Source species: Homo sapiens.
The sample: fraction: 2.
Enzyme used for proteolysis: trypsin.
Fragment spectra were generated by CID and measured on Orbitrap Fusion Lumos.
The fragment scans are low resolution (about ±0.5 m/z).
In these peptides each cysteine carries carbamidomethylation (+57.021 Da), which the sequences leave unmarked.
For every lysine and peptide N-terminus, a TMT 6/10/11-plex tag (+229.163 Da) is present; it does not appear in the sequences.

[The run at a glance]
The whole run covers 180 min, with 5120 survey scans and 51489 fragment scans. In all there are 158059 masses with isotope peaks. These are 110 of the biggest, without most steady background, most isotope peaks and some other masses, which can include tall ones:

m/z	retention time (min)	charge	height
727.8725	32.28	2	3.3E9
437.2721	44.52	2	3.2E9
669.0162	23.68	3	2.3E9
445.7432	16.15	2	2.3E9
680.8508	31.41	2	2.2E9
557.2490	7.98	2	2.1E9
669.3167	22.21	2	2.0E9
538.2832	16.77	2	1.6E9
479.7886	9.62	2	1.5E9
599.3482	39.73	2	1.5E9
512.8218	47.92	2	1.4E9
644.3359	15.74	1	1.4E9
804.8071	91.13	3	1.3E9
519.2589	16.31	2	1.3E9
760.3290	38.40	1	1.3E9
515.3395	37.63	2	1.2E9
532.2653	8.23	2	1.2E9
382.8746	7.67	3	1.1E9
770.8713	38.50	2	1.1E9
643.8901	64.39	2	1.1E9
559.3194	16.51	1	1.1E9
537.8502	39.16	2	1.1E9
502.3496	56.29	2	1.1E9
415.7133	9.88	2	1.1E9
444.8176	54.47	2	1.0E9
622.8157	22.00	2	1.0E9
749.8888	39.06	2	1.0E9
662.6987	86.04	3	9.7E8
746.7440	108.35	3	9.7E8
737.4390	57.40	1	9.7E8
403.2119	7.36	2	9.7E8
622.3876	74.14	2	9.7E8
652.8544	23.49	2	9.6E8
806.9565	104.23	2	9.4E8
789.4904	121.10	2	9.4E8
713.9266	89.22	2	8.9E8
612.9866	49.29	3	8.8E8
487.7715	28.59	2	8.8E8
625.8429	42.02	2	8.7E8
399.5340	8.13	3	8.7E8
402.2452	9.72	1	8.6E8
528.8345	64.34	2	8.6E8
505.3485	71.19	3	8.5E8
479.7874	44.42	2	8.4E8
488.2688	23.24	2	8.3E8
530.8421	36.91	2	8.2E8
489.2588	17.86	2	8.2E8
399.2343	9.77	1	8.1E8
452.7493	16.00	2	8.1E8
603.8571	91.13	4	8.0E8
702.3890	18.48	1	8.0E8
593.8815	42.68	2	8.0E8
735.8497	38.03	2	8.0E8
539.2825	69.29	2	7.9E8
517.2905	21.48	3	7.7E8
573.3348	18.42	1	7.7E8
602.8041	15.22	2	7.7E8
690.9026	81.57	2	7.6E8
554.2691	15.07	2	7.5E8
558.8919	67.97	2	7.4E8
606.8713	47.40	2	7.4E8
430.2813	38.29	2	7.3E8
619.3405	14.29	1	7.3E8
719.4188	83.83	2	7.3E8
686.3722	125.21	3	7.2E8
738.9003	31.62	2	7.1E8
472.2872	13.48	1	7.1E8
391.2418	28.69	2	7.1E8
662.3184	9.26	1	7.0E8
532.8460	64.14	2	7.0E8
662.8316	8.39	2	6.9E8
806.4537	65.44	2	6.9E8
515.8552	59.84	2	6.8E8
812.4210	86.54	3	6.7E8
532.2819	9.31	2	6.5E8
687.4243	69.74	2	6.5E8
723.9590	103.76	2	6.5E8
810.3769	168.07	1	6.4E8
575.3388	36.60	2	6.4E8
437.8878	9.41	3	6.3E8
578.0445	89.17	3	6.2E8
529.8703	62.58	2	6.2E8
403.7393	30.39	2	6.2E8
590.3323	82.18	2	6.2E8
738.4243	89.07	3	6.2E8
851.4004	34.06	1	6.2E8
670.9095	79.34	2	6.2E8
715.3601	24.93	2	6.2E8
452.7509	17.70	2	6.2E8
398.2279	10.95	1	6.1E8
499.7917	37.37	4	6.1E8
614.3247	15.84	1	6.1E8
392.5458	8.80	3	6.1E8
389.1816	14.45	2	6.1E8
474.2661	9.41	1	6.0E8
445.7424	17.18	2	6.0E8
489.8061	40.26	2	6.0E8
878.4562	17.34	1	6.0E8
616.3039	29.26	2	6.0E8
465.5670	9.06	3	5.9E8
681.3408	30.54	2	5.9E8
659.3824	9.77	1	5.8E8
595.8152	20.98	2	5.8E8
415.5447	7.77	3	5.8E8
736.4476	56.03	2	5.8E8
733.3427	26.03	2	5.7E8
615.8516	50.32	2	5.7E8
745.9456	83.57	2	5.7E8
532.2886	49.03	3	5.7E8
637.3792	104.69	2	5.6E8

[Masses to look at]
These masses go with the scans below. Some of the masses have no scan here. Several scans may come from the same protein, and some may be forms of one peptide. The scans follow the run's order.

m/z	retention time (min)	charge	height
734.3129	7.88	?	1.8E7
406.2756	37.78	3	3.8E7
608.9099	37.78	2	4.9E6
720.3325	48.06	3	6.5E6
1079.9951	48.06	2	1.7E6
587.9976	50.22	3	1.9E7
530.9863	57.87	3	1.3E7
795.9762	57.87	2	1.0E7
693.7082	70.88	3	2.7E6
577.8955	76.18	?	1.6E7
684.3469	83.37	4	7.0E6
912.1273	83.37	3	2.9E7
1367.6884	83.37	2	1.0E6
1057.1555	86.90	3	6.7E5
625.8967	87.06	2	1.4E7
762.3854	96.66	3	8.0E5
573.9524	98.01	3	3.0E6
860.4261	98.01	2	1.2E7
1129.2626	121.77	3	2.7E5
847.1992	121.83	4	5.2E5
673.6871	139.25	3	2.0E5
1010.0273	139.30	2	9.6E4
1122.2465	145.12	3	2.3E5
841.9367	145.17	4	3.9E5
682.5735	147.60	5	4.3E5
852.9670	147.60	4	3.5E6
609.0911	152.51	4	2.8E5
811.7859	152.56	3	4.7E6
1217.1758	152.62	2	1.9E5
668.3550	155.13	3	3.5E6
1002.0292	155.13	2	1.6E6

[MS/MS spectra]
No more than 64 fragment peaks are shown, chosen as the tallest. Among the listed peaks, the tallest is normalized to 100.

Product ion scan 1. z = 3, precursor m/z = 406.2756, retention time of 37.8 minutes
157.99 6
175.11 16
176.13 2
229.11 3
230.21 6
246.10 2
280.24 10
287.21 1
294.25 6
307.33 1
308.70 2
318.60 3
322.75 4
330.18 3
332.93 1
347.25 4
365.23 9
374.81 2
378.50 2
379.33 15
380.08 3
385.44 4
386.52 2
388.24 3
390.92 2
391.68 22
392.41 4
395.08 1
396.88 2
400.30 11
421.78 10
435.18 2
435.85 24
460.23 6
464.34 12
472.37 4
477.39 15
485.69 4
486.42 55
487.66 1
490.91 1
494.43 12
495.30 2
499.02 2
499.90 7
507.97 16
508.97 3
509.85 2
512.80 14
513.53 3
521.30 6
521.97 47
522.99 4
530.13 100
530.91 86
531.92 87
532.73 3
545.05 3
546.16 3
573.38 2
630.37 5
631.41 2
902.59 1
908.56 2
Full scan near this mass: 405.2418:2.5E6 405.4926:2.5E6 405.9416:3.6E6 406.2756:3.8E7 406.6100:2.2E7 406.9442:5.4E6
ID: KGLITAR
Probability correct: 99%
Runners-up: none close
Marked peaks:
y1	175.11
y2-NH3	229.11
b1++	294.25
b2++	322.75
y3-NH3	330.18
y3	347.25
b3++	379.33
precursor-H2O+++	400.30
b4++	435.85
y4	460.23
b5-H2O++	477.39
b5++	486.42
b6-H2O++	512.80
b6++	521.97
y5	573.38
y6	630.37
y6 iso1	631.41

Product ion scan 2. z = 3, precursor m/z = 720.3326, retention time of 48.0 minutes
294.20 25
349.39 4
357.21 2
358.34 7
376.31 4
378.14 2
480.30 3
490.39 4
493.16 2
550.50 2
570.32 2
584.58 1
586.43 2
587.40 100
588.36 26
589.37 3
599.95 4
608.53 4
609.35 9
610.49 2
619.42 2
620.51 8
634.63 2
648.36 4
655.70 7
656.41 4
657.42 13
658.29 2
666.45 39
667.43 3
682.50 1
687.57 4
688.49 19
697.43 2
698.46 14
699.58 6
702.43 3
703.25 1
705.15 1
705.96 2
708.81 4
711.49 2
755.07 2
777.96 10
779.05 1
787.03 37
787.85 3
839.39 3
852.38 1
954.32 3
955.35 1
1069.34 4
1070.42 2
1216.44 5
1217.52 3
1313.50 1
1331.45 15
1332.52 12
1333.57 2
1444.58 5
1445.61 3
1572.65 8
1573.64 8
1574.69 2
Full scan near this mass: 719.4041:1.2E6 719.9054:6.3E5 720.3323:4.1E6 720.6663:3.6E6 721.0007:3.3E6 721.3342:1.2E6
ID: SYEDDDDM[+15.9949]DLQPNK
Probability correct: 99%
Runners-up: none close
Marked peaks:
y3++	294.20
y1	376.31
b2	480.30
y2	490.39
y3	587.40
y3 iso1	588.36
b8-H2O++	599.95
b3	609.35
b3 iso1	610.49
b9-H2O++	657.42
b9++	666.45
y4-H2O	697.43
y4-NH3	698.46
y4-NH3 iso1	699.58
b11-H2O++	777.96
b11++	787.03
b5	839.39
b6	954.32
b6 iso1	955.35
b7	1069.34
b7 iso1	1070.42
b8	1216.44
b8 iso1	1217.52
b9	1331.45
b9 iso1	1332.52
b10	1444.58
b10 iso1	1445.61
b11	1572.65
b11 iso1	1573.64

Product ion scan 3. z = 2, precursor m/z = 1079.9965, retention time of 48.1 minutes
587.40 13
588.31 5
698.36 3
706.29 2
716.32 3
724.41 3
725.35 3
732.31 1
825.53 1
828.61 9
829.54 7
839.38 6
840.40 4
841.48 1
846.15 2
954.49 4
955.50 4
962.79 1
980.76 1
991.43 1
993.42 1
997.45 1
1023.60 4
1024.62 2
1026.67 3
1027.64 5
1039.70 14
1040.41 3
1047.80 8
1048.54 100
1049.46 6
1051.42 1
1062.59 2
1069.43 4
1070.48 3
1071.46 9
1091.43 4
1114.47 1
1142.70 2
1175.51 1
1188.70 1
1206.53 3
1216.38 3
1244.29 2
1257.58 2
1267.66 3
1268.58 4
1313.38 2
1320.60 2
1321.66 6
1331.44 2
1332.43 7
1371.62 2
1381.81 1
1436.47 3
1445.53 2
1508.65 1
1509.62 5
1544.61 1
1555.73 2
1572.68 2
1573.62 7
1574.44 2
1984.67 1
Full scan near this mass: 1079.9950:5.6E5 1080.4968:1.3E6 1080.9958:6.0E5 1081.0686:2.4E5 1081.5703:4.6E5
The same neutral mass as scan 2, at another charge and at about the same time. The peaks in common include that scan's b5, b6, b7, b8, b9, b11 and y3.
ID: SYEDDDDM[+15.9949]DLQPNK
Probability correct: 99%
Runners-up: none close
Marked peaks:
y3	587.40
y3 iso1	588.31
y4-NH3	698.36
b4	724.41
y5	828.61
b5	839.38
b6	954.49
b7-H2O	1051.42
b7	1069.43
b7 iso1	1070.48
b8	1216.38
b9-H2O	1313.38
b9	1331.44
b11	1572.68

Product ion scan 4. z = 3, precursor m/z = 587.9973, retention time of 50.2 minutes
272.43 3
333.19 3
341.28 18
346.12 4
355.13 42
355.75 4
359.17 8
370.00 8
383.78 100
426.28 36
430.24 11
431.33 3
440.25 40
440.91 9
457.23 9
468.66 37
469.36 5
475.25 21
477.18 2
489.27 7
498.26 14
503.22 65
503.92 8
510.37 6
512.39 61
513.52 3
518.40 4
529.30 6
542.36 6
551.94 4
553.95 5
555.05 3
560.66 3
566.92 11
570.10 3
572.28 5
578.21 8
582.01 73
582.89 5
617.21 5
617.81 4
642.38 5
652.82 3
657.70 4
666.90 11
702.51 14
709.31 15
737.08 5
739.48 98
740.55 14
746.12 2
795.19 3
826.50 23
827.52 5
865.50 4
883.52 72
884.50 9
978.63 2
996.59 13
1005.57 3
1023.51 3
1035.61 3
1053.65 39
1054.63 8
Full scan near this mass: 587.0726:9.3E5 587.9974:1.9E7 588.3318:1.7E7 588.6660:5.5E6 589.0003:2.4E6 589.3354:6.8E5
ID: ASSPHGLGSPLVASPR
Probability correct: 99%
Runners-up: none close
Marked peaks:
y3-H2O	341.28
b5++	355.13
y3	359.17
b6++	383.78
y4	430.24
y4 iso1	431.33
b7++	440.25
b3-H2O	457.23
b8++	468.66
b3	475.25
b9++	512.39
y5	529.30
b4	572.28
precursor-H2O+++	582.01
y6	642.38
b12++	666.90
b13++	702.51
b5	709.31
y7	739.48
y7 iso1	740.55
b14++	746.12
y8	826.50
y8 iso1	827.52
y9-H2O	865.50
y9	883.52
y9 iso1	884.50
y10-H2O	978.63
y10	996.59
b9-H2O	1005.57
b9	1023.51
y11-H2O	1035.61
y11	1053.65
y11 iso1	1054.63

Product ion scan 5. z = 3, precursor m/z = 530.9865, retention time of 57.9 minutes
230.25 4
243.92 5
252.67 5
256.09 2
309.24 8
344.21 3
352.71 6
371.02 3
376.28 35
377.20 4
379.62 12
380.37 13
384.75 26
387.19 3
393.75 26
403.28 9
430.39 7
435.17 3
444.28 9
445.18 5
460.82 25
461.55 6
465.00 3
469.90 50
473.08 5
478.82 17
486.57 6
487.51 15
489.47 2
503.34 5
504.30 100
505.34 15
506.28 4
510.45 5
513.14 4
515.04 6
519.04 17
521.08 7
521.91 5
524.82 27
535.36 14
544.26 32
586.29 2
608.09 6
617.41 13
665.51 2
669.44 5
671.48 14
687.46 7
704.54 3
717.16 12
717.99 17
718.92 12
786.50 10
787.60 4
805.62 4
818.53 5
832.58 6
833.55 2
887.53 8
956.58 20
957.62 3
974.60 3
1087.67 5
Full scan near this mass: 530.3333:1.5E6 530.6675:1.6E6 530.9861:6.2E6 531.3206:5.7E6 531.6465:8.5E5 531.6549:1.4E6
ID: EVQTVTSIQK
Probability correct: 99%
Runners-up: none close
Marked peaks:
y2++	252.67
y3++	309.24
y4++	352.71
y1	376.28
y1 iso1	377.20
b5-H2O++	384.75
b5++	393.75
y5++	403.28
a2	430.39
b7-H2O++	478.82
y7++	503.34
y2	504.30
y2 iso1	505.34
b8-H2O++	535.36
b8++	544.26
b3	586.29
y3	617.41
b4-H2O	669.44
y4	704.54
b5	786.50
b5 iso1	787.60
y5	805.62
b6	887.53
b7-H2O	956.58
b7-H2O iso1	957.62
b7	974.60
b8	1087.67

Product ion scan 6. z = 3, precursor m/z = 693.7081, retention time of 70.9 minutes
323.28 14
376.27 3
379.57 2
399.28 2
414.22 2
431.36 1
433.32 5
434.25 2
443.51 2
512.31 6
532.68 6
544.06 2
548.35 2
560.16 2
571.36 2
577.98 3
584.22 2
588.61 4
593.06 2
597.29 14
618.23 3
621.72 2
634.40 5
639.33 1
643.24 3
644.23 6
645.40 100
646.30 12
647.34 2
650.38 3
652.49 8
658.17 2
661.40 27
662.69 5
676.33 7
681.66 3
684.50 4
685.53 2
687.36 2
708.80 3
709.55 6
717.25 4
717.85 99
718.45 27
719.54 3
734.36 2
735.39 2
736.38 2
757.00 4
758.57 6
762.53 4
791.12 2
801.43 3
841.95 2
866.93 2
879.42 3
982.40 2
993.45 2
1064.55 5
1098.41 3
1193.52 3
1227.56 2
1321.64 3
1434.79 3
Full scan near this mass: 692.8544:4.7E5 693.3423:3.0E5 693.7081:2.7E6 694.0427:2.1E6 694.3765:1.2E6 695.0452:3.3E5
ID: IAGYTGSNAEQIPDGK
Probability correct: 99%
Runners-up: none close
Marked peaks:
y4++	323.28
y1	376.27
y2	433.32
y2 iso1	434.25
y8++	544.06
y3	548.35
b10++	597.29
b4	634.40
y4	645.40
y4 iso1	646.30
b11-H2O++	652.49
b11++	661.40
b12++	717.85
b5	735.39
y5	758.57
b7	879.42
b9	1064.55
b10	1193.52
b11	1321.64
b12	1434.79

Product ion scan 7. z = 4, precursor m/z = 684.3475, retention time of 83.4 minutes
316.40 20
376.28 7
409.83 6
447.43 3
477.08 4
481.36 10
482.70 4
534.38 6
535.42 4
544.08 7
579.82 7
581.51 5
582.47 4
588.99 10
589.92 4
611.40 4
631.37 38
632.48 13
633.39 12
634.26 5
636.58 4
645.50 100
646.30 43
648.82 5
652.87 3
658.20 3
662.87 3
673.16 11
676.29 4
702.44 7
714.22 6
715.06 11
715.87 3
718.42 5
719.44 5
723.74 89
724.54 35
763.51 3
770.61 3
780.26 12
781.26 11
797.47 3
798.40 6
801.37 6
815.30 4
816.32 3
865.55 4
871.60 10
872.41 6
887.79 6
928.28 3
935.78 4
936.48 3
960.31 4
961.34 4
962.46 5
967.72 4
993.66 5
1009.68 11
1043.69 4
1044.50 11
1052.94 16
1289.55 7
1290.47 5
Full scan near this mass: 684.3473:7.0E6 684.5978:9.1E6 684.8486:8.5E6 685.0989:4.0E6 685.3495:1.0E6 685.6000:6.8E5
ID: ENCPACSQLPQNIQFSPSAK
Probability correct: 99%
Runners-up: none close
Marked peaks:
y4++	316.40
y1	376.28
y2	447.43
b6++	481.36
y3	534.38
b8++	588.99
y4	631.37
y4 iso1	632.48
b9++	645.50
y5	718.42
y11++	723.74
y12++	780.26
b5	801.37
y6	865.55
b13++	871.60
b6	961.34
y15++	967.72
y7	993.66
b16++	1052.94
b9	1289.55
b9 iso1	1290.47

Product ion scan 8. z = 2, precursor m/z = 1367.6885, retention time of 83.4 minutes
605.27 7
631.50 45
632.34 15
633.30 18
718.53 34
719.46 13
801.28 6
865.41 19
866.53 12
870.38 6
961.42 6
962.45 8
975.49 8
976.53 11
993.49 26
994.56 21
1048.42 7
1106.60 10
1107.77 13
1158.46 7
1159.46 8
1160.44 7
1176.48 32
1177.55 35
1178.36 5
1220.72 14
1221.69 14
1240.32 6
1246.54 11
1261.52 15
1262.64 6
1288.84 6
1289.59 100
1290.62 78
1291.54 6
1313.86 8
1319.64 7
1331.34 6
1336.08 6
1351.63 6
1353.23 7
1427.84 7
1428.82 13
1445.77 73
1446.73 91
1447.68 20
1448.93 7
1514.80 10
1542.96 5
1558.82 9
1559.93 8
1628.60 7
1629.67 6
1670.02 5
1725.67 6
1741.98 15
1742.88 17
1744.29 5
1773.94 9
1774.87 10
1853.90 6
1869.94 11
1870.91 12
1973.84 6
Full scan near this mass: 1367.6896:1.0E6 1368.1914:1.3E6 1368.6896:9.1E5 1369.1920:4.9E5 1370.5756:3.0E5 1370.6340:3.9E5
The same neutral mass as scan 7, in a different charge state and at about the same time. The peaks in common include that scan's b5, b6, b9, y4, y5, y6 and y7.
ID: ENCPACSQLPQNIQFSPSAK
Probability correct: 99%
Runners-up: none close
Marked peaks:
a3	605.27
y4	631.50
y4 iso1	632.34
b3	633.30
y5	718.53
y5 iso1	719.46
b5	801.28
y6	865.41
y6 iso1	866.53
b6	961.42
y7-H2O	975.49
y7-NH3	976.53
y7	993.49
y7 iso1	994.56
b7	1048.42
y8	1106.60
b8-H2O	1158.46
b8-NH3	1159.46
b8-NH3 iso1	1160.44
b8	1176.48
y9	1220.72
a9	1261.52
b9	1289.59
b9 iso1	1290.62
y11-H2O	1427.84
y11-NH3	1428.82
y11	1445.77
b11	1514.80
y12	1558.82
y12 iso1	1559.93
y13-NH3	1670.02
b13	1741.98
b13 iso1	1742.88
y14	1773.94
y14 iso1	1774.87
b14	1869.94
b14 iso1	1870.91

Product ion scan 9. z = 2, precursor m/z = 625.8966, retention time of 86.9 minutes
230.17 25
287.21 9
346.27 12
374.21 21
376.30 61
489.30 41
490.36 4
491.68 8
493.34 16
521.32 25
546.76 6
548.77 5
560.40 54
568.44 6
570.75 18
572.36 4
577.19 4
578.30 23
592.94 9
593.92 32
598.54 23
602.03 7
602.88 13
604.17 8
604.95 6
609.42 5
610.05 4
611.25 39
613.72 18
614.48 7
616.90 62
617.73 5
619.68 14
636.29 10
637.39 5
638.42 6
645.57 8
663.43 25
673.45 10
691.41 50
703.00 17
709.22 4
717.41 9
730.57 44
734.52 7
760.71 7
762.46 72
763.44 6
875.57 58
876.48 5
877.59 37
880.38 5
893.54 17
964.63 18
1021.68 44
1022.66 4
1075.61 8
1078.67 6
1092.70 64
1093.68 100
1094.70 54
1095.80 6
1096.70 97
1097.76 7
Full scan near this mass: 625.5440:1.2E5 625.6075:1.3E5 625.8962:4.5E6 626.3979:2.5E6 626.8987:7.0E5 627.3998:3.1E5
ID: GSFGLALK
Probability correct: 99%
Runners-up: none close
Marked peaks:
b1	287.21
a2	346.27
b2	374.21
y1	376.30
y2	489.30
y2 iso1	490.36
a3	493.34
b3	521.32
y3	560.40
b4	578.30
precursor-H2O++	616.90
a5	663.43
y4	673.45
b5	691.41
y5	730.57
a6	734.52
b6	762.46
b6 iso1	763.44
b7	875.57
b7 iso1	876.48
y6	877.59
y7	964.63

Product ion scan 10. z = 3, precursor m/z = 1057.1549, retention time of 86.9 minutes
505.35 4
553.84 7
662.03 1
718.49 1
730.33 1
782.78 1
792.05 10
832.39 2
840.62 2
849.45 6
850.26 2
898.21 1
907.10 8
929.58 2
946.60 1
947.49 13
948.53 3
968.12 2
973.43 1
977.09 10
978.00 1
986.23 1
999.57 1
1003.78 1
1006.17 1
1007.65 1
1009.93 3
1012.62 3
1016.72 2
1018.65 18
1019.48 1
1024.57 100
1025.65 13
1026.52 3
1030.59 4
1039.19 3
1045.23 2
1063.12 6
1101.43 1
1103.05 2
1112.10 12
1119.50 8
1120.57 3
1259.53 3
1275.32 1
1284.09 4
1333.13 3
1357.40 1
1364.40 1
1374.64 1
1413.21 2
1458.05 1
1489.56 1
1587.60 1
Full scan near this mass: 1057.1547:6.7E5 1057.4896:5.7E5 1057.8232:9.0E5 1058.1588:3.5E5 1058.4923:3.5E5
ID: DLGSTEDGDGT[+79.9663]DDFLTDKEDEK
Probability correct: 98%
Runners-up: none close
Marked peaks:
y2	505.35
y5++	553.84
y9++	792.05
b6	832.39
y10++	849.45
y11++	907.10
b7	947.49
y13-H3PO4++	977.09
precursor-H3PO4+++	1024.57
y15-H3PO4++	1063.12
y15++	1112.10
b9	1119.50
b11-H3PO4	1259.53
b20-H3PO4++	1284.09
b20++	1333.13
b12-H3PO4	1374.64
b13-H3PO4	1489.56

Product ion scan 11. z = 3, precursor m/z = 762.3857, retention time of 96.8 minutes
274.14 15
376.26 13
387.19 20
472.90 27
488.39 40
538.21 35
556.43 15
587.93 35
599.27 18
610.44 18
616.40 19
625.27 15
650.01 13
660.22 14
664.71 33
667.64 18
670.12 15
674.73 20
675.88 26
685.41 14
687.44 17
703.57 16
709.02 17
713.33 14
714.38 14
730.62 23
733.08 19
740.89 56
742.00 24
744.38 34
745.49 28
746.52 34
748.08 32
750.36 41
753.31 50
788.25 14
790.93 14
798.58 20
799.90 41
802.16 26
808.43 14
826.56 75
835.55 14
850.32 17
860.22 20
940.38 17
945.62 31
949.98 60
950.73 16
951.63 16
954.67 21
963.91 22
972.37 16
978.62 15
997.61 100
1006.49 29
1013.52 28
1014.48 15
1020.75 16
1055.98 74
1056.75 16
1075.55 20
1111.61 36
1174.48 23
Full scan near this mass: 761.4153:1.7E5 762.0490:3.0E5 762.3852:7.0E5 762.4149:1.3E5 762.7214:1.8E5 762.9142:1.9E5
ID: TLEQQDMVCYTAQTLVR
Probability correct: 90%
Runners-up: none close
Marked peaks:
y2	274.14
y3	387.19
y4	488.39
y9++	556.43
b8++	587.93
y5-NH3	599.27
y5	616.40
y6	687.44
b11-H2O++	790.93
b11++	799.90
b12-H2O++	826.56
b12++	835.55
b14++	949.98
b15-H2O++	997.61
b15++	1006.49
b16++	1055.98
b7	1075.55
y9	1111.61
b8	1174.48

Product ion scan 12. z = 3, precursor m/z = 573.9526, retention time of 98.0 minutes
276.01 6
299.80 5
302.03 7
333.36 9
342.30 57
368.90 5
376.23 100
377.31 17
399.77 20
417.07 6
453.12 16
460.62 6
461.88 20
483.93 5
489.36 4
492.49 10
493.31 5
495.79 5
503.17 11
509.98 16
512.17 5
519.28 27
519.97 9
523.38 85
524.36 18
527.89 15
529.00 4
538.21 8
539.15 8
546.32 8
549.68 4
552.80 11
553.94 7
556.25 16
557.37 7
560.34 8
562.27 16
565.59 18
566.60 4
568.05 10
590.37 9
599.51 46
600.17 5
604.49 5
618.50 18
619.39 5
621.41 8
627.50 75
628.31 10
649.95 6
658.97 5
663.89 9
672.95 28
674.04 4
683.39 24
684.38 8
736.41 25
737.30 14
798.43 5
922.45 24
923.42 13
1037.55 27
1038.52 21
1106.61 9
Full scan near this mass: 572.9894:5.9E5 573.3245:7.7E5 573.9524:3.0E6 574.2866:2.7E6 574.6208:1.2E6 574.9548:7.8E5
ID: VYEDWDCFK
Probability correct: 99%
Runners-up: none close
Marked peaks:
y3++	342.30
b4++	368.90
y1	376.23
y1 iso1	377.31
y4++	399.77
b5++	461.88
b6++	519.28
y2	523.38
y2 iso1	524.36
precursor-H2O+++	568.05
b7-H2O++	590.37
b7++	599.51
b3	621.41
b8-H2O++	663.89
b8++	672.95
y3	683.39
y3 iso1	684.38
b4	736.41
b4 iso1	737.30
y4	798.43
b5	922.45
b5 iso1	923.42
b6	1037.55
b6 iso1	1038.52

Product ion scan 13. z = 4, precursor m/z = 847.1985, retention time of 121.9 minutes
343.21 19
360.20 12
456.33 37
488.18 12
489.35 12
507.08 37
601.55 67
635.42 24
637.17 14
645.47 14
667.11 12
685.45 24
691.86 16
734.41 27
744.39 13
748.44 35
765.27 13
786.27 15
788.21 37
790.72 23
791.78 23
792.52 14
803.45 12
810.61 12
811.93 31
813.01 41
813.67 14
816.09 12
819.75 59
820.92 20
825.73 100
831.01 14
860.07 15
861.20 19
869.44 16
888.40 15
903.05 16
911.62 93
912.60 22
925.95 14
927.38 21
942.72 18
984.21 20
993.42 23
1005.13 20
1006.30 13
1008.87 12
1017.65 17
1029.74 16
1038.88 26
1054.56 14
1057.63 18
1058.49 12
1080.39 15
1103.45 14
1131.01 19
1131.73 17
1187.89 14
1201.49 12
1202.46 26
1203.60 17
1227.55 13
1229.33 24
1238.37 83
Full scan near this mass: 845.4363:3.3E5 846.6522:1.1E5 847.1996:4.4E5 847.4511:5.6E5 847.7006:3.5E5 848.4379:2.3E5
ID: QHFIQEEQILEIDCTM[+15.9949]LTPEPVLK
Probability correct: 99%
Runners-up: none close
Marked peaks:
y6++	456.33
y2	489.35
b6++ or y7++	507.08
b8++	635.42
y4	685.45
b9++	691.86
b10++	748.44
b11++	813.01
b12++	869.44
y6	911.62
y6 iso1	912.60
b13++	927.38
b15++	1057.63
b16++	1131.01
y18++ or b17++	1187.89
b18++	1238.37

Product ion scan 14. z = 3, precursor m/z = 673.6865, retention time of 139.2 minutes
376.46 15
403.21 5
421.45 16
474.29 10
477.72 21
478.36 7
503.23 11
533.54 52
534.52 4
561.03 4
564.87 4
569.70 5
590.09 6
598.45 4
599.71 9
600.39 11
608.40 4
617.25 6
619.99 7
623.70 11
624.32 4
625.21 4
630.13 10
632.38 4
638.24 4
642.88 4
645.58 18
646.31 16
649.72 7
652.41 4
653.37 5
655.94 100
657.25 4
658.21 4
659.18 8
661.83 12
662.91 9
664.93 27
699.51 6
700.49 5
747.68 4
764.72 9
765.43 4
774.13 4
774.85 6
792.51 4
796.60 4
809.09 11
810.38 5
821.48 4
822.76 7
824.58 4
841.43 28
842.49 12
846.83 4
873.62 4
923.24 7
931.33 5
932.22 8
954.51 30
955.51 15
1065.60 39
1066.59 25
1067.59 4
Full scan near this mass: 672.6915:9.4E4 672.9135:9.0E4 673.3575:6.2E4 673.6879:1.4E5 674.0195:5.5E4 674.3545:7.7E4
ID: YTEM[+15.9949]ALPFFSLAEVR
Probability correct: 99%
Runners-up: none close
Marked peaks:
y3	403.21
b5++	421.45
y4	474.29
b6++	477.72
y9++	533.54
b8++	599.71
b12++	809.09
y7	821.48
b5	841.43
b5 iso1	842.49
b6	954.51
b6 iso1	955.51
y9	1065.60
y9 iso1	1066.59

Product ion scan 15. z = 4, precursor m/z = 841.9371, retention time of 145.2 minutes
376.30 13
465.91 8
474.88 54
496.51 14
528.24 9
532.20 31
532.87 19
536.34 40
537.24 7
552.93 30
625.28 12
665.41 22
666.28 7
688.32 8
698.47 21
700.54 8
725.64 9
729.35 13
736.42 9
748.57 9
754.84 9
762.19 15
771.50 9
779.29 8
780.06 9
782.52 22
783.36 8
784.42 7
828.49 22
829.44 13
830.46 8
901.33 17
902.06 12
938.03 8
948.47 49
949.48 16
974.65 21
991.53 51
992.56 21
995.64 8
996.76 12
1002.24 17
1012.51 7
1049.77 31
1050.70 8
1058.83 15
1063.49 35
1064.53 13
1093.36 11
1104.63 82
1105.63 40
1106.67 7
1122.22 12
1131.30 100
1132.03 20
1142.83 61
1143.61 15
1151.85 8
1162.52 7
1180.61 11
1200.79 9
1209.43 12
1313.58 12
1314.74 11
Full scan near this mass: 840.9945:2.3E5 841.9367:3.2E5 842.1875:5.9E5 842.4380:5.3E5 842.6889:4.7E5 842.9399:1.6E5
ID: AIEDIGYLPSEGTLLNSLSVDPDAECK
Probability correct: 99%
Runners-up: none close
Marked peaks:
y1	376.30
y6++	474.88
y7++	532.20
y2	536.34
y2 iso1	537.24
y9++	625.28
y3	665.41
y3 iso1	666.28
y4	736.42
b5	771.50
b13-H2O++	779.29
y12++	782.52
b6	828.49
b6 iso1	829.44
y6	948.47
y6 iso1	949.48
y16++	974.65
b7	991.53
b7 iso1	992.56
b17++	1002.24
b18-H2O++	1049.77
b18++	1058.83
y7	1063.49
y7 iso1	1064.53
b8	1104.63
b8 iso1	1105.63
y19-H2O++	1122.22
y19++	1131.30
b20-H2O++	1142.83
b20++	1151.85
y8	1162.52
b21++	1209.43

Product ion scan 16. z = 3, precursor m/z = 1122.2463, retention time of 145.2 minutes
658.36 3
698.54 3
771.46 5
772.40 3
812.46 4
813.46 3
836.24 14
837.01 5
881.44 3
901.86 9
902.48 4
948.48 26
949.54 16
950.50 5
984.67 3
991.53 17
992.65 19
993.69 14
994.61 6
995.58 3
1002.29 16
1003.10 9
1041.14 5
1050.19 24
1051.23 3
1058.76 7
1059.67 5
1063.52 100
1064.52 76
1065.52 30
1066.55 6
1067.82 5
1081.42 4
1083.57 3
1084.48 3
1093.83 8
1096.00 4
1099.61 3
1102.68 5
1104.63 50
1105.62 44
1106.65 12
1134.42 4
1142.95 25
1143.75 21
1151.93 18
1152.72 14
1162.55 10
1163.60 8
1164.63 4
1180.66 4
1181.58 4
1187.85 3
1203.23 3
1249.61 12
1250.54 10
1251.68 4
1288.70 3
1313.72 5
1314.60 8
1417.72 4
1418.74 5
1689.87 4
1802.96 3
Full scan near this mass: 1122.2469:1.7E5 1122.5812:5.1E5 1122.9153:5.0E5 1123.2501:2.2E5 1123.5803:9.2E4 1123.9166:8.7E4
Same neutral mass as scan 15, at another charge and at about the same time. Shared peaks include that scan's b7, b8, b17++, b18++, b20++, y6, y7 and y8.
ID: AIEDIGYLPSEGTLLNSLSVDPDAECK
Probability correct: 90%
Runners-up: none close
Marked peaks:
b4	658.36
b5	771.46
b14-H2O++	836.24
b15++	901.86
y6	948.48
y6 iso1	949.54
b7	991.53
b17++	1002.29
b18++	1058.76
y7	1063.52
y7 iso1	1064.52
b8	1104.63
b8 iso1	1105.62
b20++	1151.93
y8	1162.55
y8 iso1	1163.60
y20++	1187.85
y9	1249.61
y9 iso1	1250.54
b10	1288.70
b11	1417.72

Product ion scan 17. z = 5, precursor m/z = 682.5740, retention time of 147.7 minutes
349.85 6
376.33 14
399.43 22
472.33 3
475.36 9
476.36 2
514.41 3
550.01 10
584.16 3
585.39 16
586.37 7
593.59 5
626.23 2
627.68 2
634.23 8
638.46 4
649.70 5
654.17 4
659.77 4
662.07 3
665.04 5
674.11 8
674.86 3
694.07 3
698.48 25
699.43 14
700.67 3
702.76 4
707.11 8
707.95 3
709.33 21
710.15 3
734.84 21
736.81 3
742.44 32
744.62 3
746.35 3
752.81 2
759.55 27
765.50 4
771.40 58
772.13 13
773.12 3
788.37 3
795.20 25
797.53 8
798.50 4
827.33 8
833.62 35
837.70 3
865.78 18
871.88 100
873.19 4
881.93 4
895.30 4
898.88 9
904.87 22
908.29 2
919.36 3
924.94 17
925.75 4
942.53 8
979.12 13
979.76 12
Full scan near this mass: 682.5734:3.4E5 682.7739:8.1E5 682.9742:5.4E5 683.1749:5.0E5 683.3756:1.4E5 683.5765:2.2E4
ID: EIILVDDASVDEYLHDKLDEYVK
Probability correct: 99%
Runners-up: none close
Marked peaks:
y1	376.33
b5++	399.43
b2	472.33
y2	475.36
y2 iso1	476.36
b8++	550.01
b3	585.39
b3 iso1	586.37
y3	638.46
b4	698.48
b4 iso1	699.43
y13+++	709.33
y14+++	742.44
y15+++	771.40
b5	797.53
b5 iso1	798.50
y18+++	871.88
y19+++	904.87
b21+++	979.12

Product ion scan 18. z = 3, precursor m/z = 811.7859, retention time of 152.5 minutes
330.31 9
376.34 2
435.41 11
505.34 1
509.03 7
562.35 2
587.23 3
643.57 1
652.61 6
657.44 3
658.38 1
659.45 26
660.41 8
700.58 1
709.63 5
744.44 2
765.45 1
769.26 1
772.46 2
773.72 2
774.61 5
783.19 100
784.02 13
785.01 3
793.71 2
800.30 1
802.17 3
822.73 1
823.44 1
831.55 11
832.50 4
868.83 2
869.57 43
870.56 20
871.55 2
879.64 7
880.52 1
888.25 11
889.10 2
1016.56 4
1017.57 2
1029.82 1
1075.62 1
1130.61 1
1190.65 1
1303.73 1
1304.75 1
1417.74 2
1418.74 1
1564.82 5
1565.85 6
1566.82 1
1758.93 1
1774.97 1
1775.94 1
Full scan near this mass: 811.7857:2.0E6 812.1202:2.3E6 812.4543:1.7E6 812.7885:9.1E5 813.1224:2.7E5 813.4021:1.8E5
ID: SLNLSSPFDLNFPLPGEK
Probability correct: 99%
Runners-up: none close
Marked peaks:
y4++	330.31
y1	376.34
y6++	435.41
y2	505.34
y7++	509.03
y3	562.35
b10++	652.61
b4	657.44
b4 iso1	658.38
y4	659.45
y4 iso1	660.41
b11++	709.63
b5	744.44
y5	772.46
b12++	783.19
y12++	802.17
b6	831.55
b6 iso1	832.50
y6	869.57
y6 iso1	870.56
b14++	888.25
y7	1016.56
y7 iso1	1017.57
b8	1075.62
b9	1190.65
b10	1303.73
b10 iso1	1304.75
b11	1417.74
b11 iso1	1418.74
b12	1564.82
b12 iso1	1565.85
b14	1774.97
b14 iso1	1775.94

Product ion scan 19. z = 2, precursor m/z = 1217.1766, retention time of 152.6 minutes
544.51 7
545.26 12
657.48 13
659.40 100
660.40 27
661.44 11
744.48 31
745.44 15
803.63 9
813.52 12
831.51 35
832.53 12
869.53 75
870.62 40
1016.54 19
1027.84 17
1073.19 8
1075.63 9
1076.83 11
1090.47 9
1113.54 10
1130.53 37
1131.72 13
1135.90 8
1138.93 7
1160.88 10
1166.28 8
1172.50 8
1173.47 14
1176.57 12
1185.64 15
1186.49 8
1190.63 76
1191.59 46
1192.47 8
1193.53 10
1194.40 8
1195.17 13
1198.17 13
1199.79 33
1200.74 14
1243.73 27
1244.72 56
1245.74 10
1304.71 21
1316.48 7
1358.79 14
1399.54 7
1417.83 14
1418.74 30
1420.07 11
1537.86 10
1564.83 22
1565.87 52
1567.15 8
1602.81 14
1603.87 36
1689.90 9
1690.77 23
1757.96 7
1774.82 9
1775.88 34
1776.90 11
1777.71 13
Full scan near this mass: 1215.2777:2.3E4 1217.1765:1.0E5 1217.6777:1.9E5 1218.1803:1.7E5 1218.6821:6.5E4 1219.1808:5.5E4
Same neutral mass as scan 18, in a different charge state and at about the same time. Shared peaks include that scan's b8, b9, b11, b12, b14, y4, y6 and y7.
ID: SLNLSSPFDLNFPLPGEK
Probability correct: 99%
Runners-up: none close
Marked peaks:
y3-NH3	545.26
b4	657.48
y4	659.40
y4 iso1	660.40
b5	744.48
b5 iso1	745.44
b6-H2O	813.52
b6	831.51
b6 iso1	832.53
y6	869.53
y6 iso1	870.62
y7	1016.54
b8	1075.63
y8-NH3	1113.54
y8	1130.53
y8 iso1	1131.72
b9-H2O	1172.50
b9	1190.63
b9 iso1	1191.59
y9	1243.73
y10	1358.79
b11	1417.83
b12	1564.83
y12	1602.81
y13	1689.90
b14-NH3	1757.96
b14	1774.82
y14	1776.90
y14 iso1	1777.71

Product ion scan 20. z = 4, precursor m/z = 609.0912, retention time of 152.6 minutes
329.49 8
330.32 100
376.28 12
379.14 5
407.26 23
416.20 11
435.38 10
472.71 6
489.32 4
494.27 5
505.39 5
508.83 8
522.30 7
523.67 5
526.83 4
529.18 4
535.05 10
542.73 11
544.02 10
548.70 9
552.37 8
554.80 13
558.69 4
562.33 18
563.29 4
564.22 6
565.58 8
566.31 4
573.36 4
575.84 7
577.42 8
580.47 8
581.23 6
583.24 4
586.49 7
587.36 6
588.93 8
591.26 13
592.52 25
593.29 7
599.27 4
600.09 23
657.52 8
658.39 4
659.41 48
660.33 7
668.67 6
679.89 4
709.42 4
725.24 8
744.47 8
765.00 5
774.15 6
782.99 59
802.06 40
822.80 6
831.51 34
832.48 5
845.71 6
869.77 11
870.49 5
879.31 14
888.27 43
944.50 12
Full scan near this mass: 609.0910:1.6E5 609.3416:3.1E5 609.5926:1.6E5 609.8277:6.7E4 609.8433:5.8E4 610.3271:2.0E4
The same neutral mass as scan 18, at another charge and at about the same time. Shared peaks include that scan's b14++, y1, y2, y3, y4, y4++, y6++ and y12++.
ID: SLNLSSPFDLNFPLPGEK
Probability correct: 99%
Runners-up: none close
Marked peaks:
y4++	330.32
y1	376.28
y6++	435.38
y2	505.39
y3	562.33
y3 iso1	563.29
b4	657.52
b4 iso1	658.39
y4	659.41
y4 iso1	660.33
y10++	679.89
b11++	709.42
b5	744.47
b12++	782.99
y12++	802.06
b6 or b13++	831.51
b14++	888.27

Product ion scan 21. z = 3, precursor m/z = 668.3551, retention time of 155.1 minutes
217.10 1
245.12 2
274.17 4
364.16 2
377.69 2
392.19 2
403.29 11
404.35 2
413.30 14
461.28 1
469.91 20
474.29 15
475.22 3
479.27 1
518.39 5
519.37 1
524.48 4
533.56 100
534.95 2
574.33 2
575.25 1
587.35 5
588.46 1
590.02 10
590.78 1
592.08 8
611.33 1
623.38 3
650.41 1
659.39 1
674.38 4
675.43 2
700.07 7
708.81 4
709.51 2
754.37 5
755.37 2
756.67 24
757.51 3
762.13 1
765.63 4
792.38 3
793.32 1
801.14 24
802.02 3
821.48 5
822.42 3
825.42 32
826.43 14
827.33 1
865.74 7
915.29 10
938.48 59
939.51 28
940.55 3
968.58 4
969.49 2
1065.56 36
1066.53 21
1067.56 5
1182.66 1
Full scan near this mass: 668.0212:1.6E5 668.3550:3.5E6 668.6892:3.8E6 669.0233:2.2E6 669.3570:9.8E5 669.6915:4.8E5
Compared with scan 14, this peptide measures about 15.99 Da lighter. Shared peaks include that scan's y3, y4, y7, y9 and y9++. Moved by the same mass, divided by the ion's charge: that scan's b5 to 825.42, b5++ to 413.30, b6 to 938.48, b6++ to 469.91, b8++ to 592.08.
ID: YTEMALPFFSLAEVR
Probability correct: 99%
Runners-up: none close
Marked peaks:
y2	274.17
y3	403.29
y3 iso1	404.35
b5++	413.30
b6++	469.91
y4	474.29
y4 iso1	475.22
b7++	518.39
y9-H2O++	524.48
y9++	533.56
y5	587.35
y5 iso1	588.46
y10++	590.02
b8++	592.08
b3	623.38
y6	674.38
y6 iso1	675.43
b10-H2O++	700.07
b10++	708.81
b4	754.37
b11-H2O++	756.67
b11++	765.63
b12++	801.14
y7	821.48
y7 iso1	822.42
b5	825.42
b5 iso1	826.43
b14++	915.29
b6	938.48
b6 iso1	939.51
y8	968.58
y8 iso1	969.49
y9	1065.56
y9 iso1	1066.53
b8	1182.66

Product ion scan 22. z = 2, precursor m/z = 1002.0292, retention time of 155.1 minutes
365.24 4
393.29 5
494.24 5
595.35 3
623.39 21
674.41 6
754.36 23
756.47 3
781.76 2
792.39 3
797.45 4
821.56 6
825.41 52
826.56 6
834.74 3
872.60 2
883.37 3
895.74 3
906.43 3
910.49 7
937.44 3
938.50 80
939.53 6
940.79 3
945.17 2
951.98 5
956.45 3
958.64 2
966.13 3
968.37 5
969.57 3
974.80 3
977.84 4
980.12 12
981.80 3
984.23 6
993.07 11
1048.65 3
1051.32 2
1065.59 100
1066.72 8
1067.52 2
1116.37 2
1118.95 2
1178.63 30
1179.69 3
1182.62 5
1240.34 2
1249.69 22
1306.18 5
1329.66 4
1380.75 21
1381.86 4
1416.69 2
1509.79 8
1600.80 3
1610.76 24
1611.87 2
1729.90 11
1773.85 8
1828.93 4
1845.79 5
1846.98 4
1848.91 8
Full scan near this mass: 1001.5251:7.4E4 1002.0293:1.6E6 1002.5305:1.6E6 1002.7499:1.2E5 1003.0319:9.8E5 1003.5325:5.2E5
The same neutral mass as scan 21, at another charge and at about the same time. The peaks in common include that scan's b3, b4, b5, b6, b8, y6, y7 and y9.
ID: YTEMALPFFSLAEVR
Probability correct: 99%
Runners-up: none close
Marked peaks:
a1	365.24
b1	393.29
b2	494.24
a3	595.35
b3	623.39
y6	674.41
b4	754.36
a5	797.45
y7	821.56
b5	825.41
b5 iso1	826.56
a6	910.49
b6	938.50
b6 iso1	939.53
precursor-H2O++	993.07
y9-NH3	1048.65
y9	1065.59
y9 iso1	1066.72
y10	1178.63
y10 iso1	1179.69
b8	1182.62
y11	1249.69
b9	1329.66
y12	1380.75
y12 iso1	1381.86
b10	1416.69
y13	1509.79
b12	1600.80
y14	1610.76
y14 iso1	1611.87
b13	1729.90
b14	1828.93

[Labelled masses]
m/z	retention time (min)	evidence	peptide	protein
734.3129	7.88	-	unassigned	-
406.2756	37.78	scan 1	KGLITAR	GALNT3 (or a close relative)
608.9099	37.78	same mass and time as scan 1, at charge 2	KGLITAR	GALNT3 (or a close relative)
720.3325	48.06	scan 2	SYEDDDDM[+15.9949]DLQPNK	MCMBP
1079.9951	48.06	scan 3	SYEDDDDM[+15.9949]DLQPNK	MCMBP
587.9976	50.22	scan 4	ASSPHGLGSPLVASPR	TNS4
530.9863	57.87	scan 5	EVQTVTSIQK	NEMF
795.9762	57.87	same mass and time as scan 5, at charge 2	EVQTVTSIQK	NEMF
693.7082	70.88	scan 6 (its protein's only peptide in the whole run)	IAGYTGSNAEQIPDGK	MAGI3 (rests on one peptide)
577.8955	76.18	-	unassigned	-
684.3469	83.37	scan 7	ENCPACSQLPQNIQFSPSAK	UBA3
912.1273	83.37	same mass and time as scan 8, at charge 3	ENCPACSQLPQNIQFSPSAK	UBA3
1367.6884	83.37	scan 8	ENCPACSQLPQNIQFSPSAK	UBA3
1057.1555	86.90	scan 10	DLGSTEDGDGT[+79.9663]DDFLTDKEDEK	SURF2
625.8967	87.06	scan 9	GSFGLALK	TNS4
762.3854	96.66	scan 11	TLEQQDMVCYTAQTLVR	ILF2
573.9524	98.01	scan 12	VYEDWDCFK	MCMBP
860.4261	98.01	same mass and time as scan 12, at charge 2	VYEDWDCFK	MCMBP
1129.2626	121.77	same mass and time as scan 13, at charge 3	QHFIQEEQILEIDCTM[+15.9949]LTPEPVLK	GARS1
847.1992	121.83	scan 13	QHFIQEEQILEIDCTM[+15.9949]LTPEPVLK	GARS1
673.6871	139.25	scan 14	YTEM[+15.9949]ALPFFSLAEVR	MYORG
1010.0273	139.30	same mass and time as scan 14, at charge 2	YTEM[+15.9949]ALPFFSLAEVR	MYORG
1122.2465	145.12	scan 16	AIEDIGYLPSEGTLLNSLSVDPDAECK	ANO1
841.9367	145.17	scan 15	AIEDIGYLPSEGTLLNSLSVDPDAECK	ANO1
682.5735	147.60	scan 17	EIILVDDASVDEYLHDKLDEYVK	GALNT3
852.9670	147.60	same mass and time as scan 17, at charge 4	EIILVDDASVDEYLHDKLDEYVK	GALNT3
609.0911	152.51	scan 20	SLNLSSPFDLNFPLPGEK	MCMBP
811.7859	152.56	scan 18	SLNLSSPFDLNFPLPGEK	MCMBP
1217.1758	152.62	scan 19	SLNLSSPFDLNFPLPGEK	MCMBP
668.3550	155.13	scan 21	YTEMALPFFSLAEVR	MYORG
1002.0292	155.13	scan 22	YTEMALPFFSLAEVR	MYORG

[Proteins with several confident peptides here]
- Scans 1 and 17: 2 peptides of Polypeptide N-acetylgalactosaminyltransferase 3 (GALNT3, Q14435). These scans cover residues 219-241 and 255-261 of its 633 residues. 1 of the peptides could also come from a close relative.
- Scans 2, 3, 12, 18, 19 and 20: 3 peptides of Mini-chromosome maintenance complex-binding protein (MCMBP, Q9BTE3). These scans cover residues 167-180, 218-235 and 243-251 of its 642 residues.
- Scans 4 and 9: 2 peptides of Tensin-4 (TNS4, Q8IZW8). These scans cover residues 240-255 and 481-488 of its 715 residues.